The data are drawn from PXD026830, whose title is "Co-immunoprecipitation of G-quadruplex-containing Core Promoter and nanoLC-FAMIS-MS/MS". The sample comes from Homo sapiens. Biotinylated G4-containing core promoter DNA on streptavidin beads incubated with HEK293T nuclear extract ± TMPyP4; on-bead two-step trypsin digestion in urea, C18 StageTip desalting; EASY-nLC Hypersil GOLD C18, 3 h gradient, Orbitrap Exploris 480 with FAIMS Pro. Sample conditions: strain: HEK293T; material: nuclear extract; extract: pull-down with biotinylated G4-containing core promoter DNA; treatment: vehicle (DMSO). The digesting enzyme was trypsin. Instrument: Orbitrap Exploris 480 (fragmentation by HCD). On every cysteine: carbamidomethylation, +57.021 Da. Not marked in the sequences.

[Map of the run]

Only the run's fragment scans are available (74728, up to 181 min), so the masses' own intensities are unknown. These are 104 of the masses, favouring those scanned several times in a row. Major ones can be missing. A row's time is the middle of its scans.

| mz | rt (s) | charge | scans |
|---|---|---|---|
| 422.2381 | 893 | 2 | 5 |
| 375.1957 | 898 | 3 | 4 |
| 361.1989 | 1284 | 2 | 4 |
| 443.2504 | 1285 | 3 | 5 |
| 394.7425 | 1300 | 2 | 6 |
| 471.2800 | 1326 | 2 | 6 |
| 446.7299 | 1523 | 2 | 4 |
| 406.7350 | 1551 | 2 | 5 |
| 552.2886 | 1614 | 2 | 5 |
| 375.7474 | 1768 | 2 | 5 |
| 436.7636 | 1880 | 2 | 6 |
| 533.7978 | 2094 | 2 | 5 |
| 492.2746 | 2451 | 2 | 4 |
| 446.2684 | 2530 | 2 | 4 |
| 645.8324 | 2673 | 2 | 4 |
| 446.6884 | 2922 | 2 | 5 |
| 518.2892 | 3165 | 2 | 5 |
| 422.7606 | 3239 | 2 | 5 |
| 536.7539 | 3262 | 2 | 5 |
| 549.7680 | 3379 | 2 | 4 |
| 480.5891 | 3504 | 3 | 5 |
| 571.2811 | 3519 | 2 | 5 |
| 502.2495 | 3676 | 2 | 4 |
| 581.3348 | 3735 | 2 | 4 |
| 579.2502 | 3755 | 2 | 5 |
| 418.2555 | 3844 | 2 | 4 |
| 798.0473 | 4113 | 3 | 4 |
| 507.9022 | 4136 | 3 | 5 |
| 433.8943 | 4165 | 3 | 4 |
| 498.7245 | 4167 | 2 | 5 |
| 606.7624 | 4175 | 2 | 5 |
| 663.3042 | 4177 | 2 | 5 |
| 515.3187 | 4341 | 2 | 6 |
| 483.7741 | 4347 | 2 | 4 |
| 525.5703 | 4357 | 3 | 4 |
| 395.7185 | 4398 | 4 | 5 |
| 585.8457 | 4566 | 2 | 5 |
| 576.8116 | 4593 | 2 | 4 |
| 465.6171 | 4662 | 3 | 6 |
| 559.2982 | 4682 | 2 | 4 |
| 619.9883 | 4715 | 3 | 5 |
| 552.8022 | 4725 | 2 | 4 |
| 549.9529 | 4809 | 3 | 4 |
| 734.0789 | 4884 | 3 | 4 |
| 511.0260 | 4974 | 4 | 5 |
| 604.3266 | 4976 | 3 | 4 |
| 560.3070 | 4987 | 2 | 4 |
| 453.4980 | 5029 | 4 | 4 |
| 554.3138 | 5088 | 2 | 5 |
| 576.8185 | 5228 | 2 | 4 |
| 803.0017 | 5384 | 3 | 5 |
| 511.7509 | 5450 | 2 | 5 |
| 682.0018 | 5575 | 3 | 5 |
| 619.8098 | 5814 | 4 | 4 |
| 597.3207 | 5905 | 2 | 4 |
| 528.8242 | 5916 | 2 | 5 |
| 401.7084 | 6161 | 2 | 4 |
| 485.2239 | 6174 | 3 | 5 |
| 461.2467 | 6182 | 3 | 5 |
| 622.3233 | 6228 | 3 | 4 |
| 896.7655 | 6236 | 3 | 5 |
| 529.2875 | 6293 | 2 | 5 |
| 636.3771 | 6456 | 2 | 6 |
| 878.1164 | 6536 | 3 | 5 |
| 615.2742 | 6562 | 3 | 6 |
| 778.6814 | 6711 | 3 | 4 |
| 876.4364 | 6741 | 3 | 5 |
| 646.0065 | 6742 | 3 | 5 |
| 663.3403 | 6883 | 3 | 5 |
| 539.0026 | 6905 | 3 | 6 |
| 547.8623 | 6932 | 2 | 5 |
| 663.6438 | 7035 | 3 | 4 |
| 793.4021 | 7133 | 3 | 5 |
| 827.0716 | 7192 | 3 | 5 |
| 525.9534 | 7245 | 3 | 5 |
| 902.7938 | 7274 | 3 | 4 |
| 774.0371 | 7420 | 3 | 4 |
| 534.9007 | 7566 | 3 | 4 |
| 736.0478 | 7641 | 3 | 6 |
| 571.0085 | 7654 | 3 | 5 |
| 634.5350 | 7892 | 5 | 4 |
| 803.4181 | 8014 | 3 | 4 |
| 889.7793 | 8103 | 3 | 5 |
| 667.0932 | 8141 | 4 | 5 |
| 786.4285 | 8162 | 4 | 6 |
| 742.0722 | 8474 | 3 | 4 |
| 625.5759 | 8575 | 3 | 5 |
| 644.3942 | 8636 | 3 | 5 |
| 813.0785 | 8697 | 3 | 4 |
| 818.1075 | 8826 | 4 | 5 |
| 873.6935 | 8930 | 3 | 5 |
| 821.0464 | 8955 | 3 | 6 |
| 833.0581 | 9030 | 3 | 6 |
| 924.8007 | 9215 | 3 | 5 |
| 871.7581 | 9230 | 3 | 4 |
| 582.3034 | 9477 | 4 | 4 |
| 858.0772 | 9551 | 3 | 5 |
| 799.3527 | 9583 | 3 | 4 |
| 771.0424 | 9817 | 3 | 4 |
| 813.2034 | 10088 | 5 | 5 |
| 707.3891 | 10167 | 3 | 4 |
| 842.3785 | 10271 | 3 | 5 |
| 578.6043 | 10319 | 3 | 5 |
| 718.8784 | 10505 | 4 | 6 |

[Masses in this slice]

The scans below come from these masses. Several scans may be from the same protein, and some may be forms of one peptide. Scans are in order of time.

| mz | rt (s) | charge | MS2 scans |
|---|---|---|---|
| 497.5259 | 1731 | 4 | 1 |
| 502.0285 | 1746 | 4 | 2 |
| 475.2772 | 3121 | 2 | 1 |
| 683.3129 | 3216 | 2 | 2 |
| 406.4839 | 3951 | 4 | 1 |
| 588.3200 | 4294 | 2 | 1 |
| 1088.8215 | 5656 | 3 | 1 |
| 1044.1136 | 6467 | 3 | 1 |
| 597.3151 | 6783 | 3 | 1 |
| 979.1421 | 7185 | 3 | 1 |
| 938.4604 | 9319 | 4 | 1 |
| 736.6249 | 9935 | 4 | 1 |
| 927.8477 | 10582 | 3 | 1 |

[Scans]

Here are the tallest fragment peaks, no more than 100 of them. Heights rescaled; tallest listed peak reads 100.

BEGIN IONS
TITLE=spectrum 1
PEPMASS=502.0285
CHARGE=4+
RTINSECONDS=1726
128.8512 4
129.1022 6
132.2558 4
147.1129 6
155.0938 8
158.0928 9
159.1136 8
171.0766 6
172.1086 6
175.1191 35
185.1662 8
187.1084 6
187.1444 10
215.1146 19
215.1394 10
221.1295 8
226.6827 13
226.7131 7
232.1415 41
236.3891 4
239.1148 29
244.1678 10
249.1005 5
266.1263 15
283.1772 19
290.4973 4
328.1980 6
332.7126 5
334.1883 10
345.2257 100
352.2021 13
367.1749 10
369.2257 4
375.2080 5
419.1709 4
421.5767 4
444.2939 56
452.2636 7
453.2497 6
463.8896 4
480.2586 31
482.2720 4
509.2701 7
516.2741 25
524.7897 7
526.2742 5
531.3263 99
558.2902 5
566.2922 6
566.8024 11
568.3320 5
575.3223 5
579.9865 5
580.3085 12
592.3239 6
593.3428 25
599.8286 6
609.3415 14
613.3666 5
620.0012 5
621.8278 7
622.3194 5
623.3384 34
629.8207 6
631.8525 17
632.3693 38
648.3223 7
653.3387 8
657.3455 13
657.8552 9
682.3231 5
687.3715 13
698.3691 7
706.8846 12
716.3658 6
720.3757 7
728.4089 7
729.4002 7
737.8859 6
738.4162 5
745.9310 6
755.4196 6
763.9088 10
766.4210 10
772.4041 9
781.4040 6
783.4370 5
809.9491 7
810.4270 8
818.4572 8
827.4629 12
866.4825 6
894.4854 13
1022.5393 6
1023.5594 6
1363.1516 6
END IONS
Putative peptide: ITHQIVDRPGQQTSVIGR
Chance of being right: 99%
Competing matches: -
Peaks accounted for:
345.2257	y3
531.3263	y5
444.2939	y4
232.1415	y2
632.3693	y6
175.1191	y1
623.3384	b11++
480.2586	b4
239.1148	internal TH
593.3428	b5
215.1146	y2-NH3
266.1263	internal HQ
657.3455	y12++
687.3715	b12++
352.2021	b3
706.8846	y13++
827.4629	y15++
367.1749	internal THQ
187.1444	a2
215.1394	b2
334.1883	b3-H2O
158.0928	y1-NH3
772.4041	b14-H2O++
818.4572	y15-H2O++
159.1136	internal SV-CO
698.3691	y13-NH3++
452.2636	a4
328.1980	y3-NH3
187.1084	internal SV
737.8859	b13++
599.8286	y11++
781.4040	b14++
575.3223	b5-H2O
482.2720	b8++

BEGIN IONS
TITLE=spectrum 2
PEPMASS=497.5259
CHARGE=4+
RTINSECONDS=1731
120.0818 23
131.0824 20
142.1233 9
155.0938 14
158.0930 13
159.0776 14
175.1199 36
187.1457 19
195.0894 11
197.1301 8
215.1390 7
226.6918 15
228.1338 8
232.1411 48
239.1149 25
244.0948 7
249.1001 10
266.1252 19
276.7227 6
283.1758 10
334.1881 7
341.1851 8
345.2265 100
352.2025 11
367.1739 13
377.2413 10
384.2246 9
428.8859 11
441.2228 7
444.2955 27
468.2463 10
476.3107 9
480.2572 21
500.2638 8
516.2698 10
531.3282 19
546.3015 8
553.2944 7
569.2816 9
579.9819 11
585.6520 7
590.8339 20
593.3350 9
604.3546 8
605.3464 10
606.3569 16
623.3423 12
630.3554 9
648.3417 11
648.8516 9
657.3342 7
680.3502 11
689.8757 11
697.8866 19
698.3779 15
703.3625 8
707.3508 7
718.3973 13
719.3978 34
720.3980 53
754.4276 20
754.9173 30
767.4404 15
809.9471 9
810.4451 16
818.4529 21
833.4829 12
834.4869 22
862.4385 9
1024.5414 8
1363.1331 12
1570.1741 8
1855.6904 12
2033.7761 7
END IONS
Relative to scan 1, the neutral mass is about 18.01 Da lighter. Shared peaks include scan 1's b4, b5, b11++, y1, y2, y3, y4 and y5. Moved by the same mass, divided by the ion's charge: scan 1's y11++ to 590.8339, y12++ to 648.3417, y13++ to 697.8866, y15++ to 818.4529.
Putative peptide: ITHQIVDRPGQQT[Dehydrated]SVIGR
Chance of being right: 85%
Competing matches: none of these, 15%
Peaks accounted for:
345.2265	y3
232.1411	y2
175.1199	y1
444.2955	y4
818.4529	y15++
480.2572	b4
590.8339	y11++
754.4276	y14++
697.8866	y13++
531.3282	y5
187.1457	a2
810.4451	y15-NH3++ iso1
367.1739	internal THQ
158.0930	y1-NH3
623.3423	b11++
648.3417	y12++
352.2025	b3
809.9471	y15-NH3++
593.3350	b5
1024.5414	y10
197.1301	b2-H2O
215.1390	b2
334.1881	b3-H2O

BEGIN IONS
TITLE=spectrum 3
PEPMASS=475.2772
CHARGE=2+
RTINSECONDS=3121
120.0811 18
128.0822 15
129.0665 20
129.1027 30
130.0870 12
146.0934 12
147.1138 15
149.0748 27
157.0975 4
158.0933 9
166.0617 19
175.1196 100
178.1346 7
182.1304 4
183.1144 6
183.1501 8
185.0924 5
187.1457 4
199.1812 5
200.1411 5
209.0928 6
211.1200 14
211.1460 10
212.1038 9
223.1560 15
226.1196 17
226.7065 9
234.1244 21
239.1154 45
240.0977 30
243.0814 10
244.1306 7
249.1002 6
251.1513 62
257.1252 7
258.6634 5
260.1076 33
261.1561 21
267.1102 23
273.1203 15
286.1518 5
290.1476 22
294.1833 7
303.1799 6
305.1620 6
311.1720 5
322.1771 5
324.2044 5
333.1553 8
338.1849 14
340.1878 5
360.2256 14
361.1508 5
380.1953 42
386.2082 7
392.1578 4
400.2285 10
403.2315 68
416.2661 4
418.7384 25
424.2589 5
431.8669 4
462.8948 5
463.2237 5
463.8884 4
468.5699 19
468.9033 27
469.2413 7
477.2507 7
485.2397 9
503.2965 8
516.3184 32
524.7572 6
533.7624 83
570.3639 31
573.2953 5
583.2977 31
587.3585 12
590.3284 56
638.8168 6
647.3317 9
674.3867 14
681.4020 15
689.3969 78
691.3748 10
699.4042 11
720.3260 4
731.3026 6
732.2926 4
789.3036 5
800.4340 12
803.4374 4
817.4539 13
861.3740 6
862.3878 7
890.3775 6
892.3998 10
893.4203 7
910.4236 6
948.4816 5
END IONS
Putative peptide: LHEPIVNK
Chance of being right: 99%
Competing matches: -
Peaks accounted for:
689.3969	b6
251.1513	b2
590.3284	b5
380.1953	b3
570.3639	y5
129.1027	y1-H2O
418.7384	y7++
261.1561	y2
223.1560	a2
681.4020	y6-H2O
147.1138	y1
360.2256	y3
130.0870	y1-NH3
699.4042	y6
477.2507	b4
244.1306	y2-NH3
340.1878	internal EPI
424.2589	internal PIVN
322.1771	internal EPI-H2O
803.4374	b7

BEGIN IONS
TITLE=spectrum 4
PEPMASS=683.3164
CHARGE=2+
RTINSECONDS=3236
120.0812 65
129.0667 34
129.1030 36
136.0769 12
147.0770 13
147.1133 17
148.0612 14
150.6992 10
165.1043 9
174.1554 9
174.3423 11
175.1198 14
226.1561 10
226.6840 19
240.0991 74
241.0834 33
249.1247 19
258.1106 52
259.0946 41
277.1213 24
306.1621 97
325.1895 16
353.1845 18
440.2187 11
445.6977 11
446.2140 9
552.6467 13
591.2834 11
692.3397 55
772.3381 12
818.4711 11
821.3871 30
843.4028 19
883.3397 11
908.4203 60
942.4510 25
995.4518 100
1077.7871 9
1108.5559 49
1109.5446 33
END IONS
Putative peptide: EQLSSETGLDMR
Chance of being right: 99%
Competing matches: -
Peaks accounted for:
995.4518	y9
306.1621	y2
240.0991	b2-H2O
908.4203	y8
692.3397	y6
258.1106	b2
241.0834	b2-NH3
821.3871	y7
353.1845	b3-H2O
175.1198	y1
440.2187	b4-H2O

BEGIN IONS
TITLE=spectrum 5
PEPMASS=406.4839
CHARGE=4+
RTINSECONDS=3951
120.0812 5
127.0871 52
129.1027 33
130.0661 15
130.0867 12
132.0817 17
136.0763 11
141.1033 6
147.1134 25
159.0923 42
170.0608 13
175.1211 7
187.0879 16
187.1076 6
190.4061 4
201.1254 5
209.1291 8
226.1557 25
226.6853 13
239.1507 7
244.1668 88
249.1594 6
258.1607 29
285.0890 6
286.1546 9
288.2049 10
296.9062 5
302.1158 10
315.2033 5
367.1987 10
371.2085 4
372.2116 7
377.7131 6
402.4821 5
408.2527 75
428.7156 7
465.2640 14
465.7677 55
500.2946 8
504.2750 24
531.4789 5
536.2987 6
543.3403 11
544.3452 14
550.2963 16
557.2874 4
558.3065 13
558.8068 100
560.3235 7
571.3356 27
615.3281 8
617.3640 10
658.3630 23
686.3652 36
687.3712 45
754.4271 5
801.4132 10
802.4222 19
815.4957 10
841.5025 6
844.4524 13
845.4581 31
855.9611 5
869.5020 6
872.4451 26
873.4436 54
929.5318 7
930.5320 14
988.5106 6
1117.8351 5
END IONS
Putative peptide: KRWEGLVHISELR
Chance of being right: 90%
Competing matches: -
Peaks accounted for:
159.0923	imm. W
504.2750	y4
288.2049	y2
617.3640	y5
209.1291	y3++
560.3235	b9++
175.1211	y1
377.7131	y6++
841.5025	a7
869.5020	b7
754.4271	y6

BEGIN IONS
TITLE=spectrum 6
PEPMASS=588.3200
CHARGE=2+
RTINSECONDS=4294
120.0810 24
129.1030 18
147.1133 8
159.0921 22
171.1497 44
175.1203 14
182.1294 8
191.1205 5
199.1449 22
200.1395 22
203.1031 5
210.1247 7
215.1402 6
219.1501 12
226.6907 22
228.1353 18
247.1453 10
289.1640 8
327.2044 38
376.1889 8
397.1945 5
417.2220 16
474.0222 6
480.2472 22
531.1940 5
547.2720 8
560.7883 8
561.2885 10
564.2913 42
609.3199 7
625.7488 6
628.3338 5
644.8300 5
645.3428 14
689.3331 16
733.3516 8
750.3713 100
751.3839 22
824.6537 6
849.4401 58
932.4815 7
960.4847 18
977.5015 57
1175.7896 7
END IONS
Putative peptide: VVQVWFQNR
Chance of being right: 99%
Competing matches: -
Peaks accounted for:
750.3713	y5
849.4401	y6
977.5015	y7
171.1497	a2
564.2913	y4
327.2044	b3
120.0810	imm. F
200.1395	internal VQ-CO
199.1449	b2
159.0921	imm. W
228.1353	internal VQ
417.2220	y3
175.1203	y1
561.2885	internal QVWF
289.1640	y2
733.3516	y5-NH3

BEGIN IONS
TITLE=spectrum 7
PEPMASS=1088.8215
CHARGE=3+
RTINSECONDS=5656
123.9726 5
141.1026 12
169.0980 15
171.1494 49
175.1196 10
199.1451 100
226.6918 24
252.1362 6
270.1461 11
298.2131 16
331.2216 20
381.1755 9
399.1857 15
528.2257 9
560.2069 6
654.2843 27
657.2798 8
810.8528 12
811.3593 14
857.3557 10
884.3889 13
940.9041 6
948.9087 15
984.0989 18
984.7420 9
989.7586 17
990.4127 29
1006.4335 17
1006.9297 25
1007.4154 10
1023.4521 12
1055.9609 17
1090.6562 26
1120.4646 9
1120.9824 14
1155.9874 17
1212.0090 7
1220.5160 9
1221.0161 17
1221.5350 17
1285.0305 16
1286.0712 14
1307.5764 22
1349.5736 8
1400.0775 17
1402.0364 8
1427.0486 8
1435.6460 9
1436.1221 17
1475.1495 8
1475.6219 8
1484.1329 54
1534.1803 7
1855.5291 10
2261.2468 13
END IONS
Putative peptide: VVVPATEEEAEVDEFPTDGEMSAQEEDRR
Chance of being right: 99%
Competing matches: -
Peaks accounted for:
199.1451	b2
1484.1329	y26++
171.1494	a2
654.2843	y11++
1006.9297	y17++ iso1
1307.5764	y11
331.2216	y2
1006.4335	y17++
989.7586	y26+++
1155.9874	y20++
1221.0161	y21++ iso1
1400.0775	y24++
1055.9609	y18++
1285.0305	y22++
298.2131	b3
169.0980	internal PA
399.1857	internal PATE
948.9087	y16++
811.3593	y14++ iso1
884.3889	y15++
141.1026	internal PA-CO
810.8528	y14++
270.1461	internal PAT
175.1196	y1
1220.5160	y21++
1120.4646	y19++
1475.6219	y26-NH3++
657.2798	internal PATEEE
1349.5736	y23++
1212.0090	y21-NH3++
252.1362	internal PAT-H2O

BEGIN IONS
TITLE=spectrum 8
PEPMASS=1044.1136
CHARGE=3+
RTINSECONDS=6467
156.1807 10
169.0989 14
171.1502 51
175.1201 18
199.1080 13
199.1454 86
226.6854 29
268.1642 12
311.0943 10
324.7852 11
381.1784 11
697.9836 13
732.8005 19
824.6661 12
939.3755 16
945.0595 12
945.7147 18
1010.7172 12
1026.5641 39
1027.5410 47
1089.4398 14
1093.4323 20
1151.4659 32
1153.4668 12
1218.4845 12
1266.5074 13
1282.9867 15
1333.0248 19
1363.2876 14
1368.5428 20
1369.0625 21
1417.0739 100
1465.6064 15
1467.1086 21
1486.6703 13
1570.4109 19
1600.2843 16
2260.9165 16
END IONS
Putative peptide: VVVPATEEEAEVDEFPTDGEMSAQEEDR + a sodium ion in place of a proton (+21.982 Da) (site open)
Chance of being right: 40%
Competing matches: none of these, 60%
Peaks accounted for:
1417.0739	y25++
199.1454	b2
171.1502	a2
1151.4659	y10
1368.5428	y24++
732.8005	y13++
1333.0248	y23++
175.1201	y1
939.3755	y16++
169.0989	internal PA
1266.5074	y11
199.1080	internal PT
1153.4668	y20++

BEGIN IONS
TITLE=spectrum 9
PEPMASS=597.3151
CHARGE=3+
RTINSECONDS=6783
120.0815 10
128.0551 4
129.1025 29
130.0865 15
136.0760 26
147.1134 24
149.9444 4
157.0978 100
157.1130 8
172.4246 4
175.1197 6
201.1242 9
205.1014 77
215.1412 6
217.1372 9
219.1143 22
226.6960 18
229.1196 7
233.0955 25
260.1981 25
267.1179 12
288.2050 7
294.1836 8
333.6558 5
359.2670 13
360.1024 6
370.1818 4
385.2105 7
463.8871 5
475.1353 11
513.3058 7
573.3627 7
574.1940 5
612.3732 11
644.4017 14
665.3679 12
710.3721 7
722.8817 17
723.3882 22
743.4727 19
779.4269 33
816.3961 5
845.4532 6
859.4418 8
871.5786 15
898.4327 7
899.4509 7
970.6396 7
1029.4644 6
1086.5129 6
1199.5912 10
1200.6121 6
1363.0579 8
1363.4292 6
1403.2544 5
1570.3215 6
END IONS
Putative peptide: TMLDEDDVKVAVDVLK
Chance of being right: 99%
Competing matches: -
Peaks accounted for:
205.1014	a2
779.4269	y14++
129.1025	y1-H2O
260.1981	y2
233.0955	b2
147.1134	y1
723.3882	y13++ iso1
743.4727	y7
722.8817	y13++
130.0865	y1-NH3
644.4017	y6
359.2670	y3
665.3679	y12++
475.1353	internal DEDD
201.1242	internal LD-CO
970.6396	y9
573.3627	y5
229.1196	internal LD
385.2105	internal VAVD
360.1024	internal DED
1029.4644	b9-H2O

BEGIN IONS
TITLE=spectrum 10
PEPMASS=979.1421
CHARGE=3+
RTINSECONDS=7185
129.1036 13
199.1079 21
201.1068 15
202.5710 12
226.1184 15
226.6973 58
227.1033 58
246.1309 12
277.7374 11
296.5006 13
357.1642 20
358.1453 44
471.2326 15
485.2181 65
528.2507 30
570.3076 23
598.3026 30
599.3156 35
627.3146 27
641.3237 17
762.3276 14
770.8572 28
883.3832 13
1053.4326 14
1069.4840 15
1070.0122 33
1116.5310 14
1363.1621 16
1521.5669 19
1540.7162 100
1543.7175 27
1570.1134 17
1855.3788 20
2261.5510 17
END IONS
Putative peptide: GLPEMLGVPMQQIPQCAGCNQHILDK via the M+1 peak
Chance of being right: 55%
Competing matches: none of these, 45%
Peaks accounted for:
1540.7162	y13
485.2181	internal PMQQ
358.1453	internal PEM
598.3026	internal PMQQI
528.2507	b5
770.8572	y13++
641.3237	b6
1069.4840	y18++
471.2326	internal LPEM
762.3276	y13-NH3++
129.1036	y1-H2O

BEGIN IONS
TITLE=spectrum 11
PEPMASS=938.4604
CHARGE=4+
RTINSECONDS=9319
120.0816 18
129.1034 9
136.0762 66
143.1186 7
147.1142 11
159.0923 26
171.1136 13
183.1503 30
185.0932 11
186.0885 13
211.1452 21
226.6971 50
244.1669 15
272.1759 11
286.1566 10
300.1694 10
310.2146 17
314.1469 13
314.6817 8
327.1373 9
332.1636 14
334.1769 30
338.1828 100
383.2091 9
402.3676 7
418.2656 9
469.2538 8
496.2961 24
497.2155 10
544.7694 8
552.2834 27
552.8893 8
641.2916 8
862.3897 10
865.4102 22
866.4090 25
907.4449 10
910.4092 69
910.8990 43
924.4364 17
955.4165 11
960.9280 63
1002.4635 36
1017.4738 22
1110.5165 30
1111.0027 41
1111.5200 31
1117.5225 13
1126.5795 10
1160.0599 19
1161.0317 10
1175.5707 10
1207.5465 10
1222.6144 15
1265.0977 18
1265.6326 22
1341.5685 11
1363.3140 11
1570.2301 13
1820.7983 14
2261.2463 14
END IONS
Putative peptide: GIYYQAEVLGQPIVWITPYAFSHDHPTDVDYR
Chance of being right: 90%
Competing matches: -
Peaks accounted for:
338.1828	y2
910.4092	y15++
136.0762	imm. Y
960.9280	y16++
1002.4635	y8
1110.5165	y18++
334.1769	b3
183.1503	internal PI-CO
552.2834	y4
159.0923	imm. W
866.4090	y7 iso1
496.2961	internal PIVW
1017.4738	y17++
865.4102	y7
211.1452	internal PI
1160.0599	y19++
120.0816	imm. F
1265.0977	y21++
310.2146	internal PIV
924.4364	b8
1222.6144	b11
332.1636	internal PYA
171.1136	b2
186.0885	internal GQ
272.1759	internal WI-CO
1341.5685	y11
286.1566	internal VW
300.1694	internal WI
327.1373	internal YY
143.1186	a2

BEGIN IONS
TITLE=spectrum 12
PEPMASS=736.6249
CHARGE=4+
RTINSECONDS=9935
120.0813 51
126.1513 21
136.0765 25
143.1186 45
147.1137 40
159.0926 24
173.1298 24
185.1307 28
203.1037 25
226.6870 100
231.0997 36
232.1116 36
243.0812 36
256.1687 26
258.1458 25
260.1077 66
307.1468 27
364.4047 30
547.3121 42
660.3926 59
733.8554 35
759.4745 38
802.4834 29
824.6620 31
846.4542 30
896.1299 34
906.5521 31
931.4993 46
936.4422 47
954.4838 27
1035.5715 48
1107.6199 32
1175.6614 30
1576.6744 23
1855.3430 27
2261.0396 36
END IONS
Putative peptide: VCTELDNHLGINDKDLAEFVISLAEK
Chance of being right: 90%
Competing matches: -
Peaks accounted for:
260.1077	b2
660.3926	y6
120.0813	imm. F
1035.5715	y9
931.4993	y17++
547.3121	y5
147.1137	y1
759.4745	y7
232.1116	a2
906.5521	y8
846.4542	y15++
258.1458	y2-H2O

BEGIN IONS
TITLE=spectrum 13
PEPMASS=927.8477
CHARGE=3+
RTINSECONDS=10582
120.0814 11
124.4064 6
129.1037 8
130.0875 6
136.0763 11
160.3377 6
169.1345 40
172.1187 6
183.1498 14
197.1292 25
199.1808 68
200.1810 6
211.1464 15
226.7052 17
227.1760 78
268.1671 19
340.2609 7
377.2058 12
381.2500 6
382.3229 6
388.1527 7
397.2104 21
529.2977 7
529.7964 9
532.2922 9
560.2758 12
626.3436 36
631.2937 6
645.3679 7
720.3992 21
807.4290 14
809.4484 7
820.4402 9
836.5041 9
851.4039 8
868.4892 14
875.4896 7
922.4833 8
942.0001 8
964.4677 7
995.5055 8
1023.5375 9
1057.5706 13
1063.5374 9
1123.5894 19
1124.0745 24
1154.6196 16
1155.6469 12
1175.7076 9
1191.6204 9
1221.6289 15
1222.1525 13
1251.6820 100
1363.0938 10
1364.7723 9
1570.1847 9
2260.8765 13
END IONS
Putative peptide: LLLPVAEYFSGVQLPPHLSPFVTEK
Chance of being right: 99%
Competing matches: -
Peaks accounted for:
1251.6820	y11
227.1760	b2
199.1808	a2
169.1345	internal PV-CO
626.3436	y11++
197.1292	internal PV
397.2104	internal PVAE
720.3992	y6
268.1671	internal PVA
1123.5894	y20++
1154.6196	y10
1221.6289	y22++
211.1464	internal LP
807.4290	y7
183.1498	internal LP-CO
868.4892	y16++
1057.5706	y9
377.2058	y3
560.2758	internal PVAEY
136.0763	imm. Y
120.0814	imm. F
532.2922	internal PPHLS
1364.7723	y12
1023.5375	y18++
529.7964	y9++ iso1
942.0001	y17++
129.1037	y1-H2O
340.2609	b3
529.2977	y9++
381.2500	internal LPVA
130.0875	y1-NH3

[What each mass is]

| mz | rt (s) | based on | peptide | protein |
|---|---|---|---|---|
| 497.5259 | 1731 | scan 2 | ITHQIVDRPGQQT[Dehydrated]SVIGR | PES1 |
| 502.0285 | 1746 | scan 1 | ITHQIVDRPGQQTSVIGR | PES1 |
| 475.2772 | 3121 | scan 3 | LHEPIVNK | PES1 |
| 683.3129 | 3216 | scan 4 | EQLSSETGLDMR | LHX4 (or a close relative) |
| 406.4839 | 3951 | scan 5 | KRWEGLVHISELR | DHX8 |
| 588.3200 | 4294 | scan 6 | VVQVWFQNR | LHX4 (or a close relative) |
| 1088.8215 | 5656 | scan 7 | VVVPATEEEAEVDEFPTDGEMSAQEEDRR | PES1 |
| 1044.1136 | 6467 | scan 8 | VVVPATEEEAEVDEFPTDGEMSAQEEDR with a sodium ion in place of a proton (+21.982 Da); the site is not settled (only a guess) | PES1, if the peptide is right |
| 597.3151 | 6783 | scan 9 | TMLDEDDVKVAVDVLK | DHX8 |
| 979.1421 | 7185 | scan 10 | GLPEMLGVPMQQIPQCAGCNQHILDK via the M+1 peak (uncertain) | LHX4, if the peptide is right |
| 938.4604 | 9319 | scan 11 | GIYYQAEVLGQPIVWITPYAFSHDHPTDVDYR | PES1 |
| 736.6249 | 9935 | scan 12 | VCTELDNHLGINDKDLAEFVISLAEK | DHX8 |
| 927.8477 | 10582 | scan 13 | LLLPVAEYFSGVQLPPHLSPFVTEK | PES1 |

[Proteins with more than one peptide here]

- Scans 1, 2, 3, 7, 11 and 13: 5 peptides of Pescadillo homolog (PES1, O00541). These scans cover residues 74-81, 187-218, 286-314, 373-390 and 406-430 of its 588 residues. Scan 8 may belong here too.
- Scans 4 and 6: 2 peptides of LIM/homeobox protein Lhx4 (LHX4, Q969G2). These scans cover residues 188-208 of its 390 residues. Each could also come from a close relative. Scan 10 may belong here too.
- Scans 5, 9 and 12: 3 peptides of ATP-dependent RNA helicase DHX8 (DHX8, Q14562). These scans cover residues 34-59, 132-147 and 289-301 of its 1220 residues.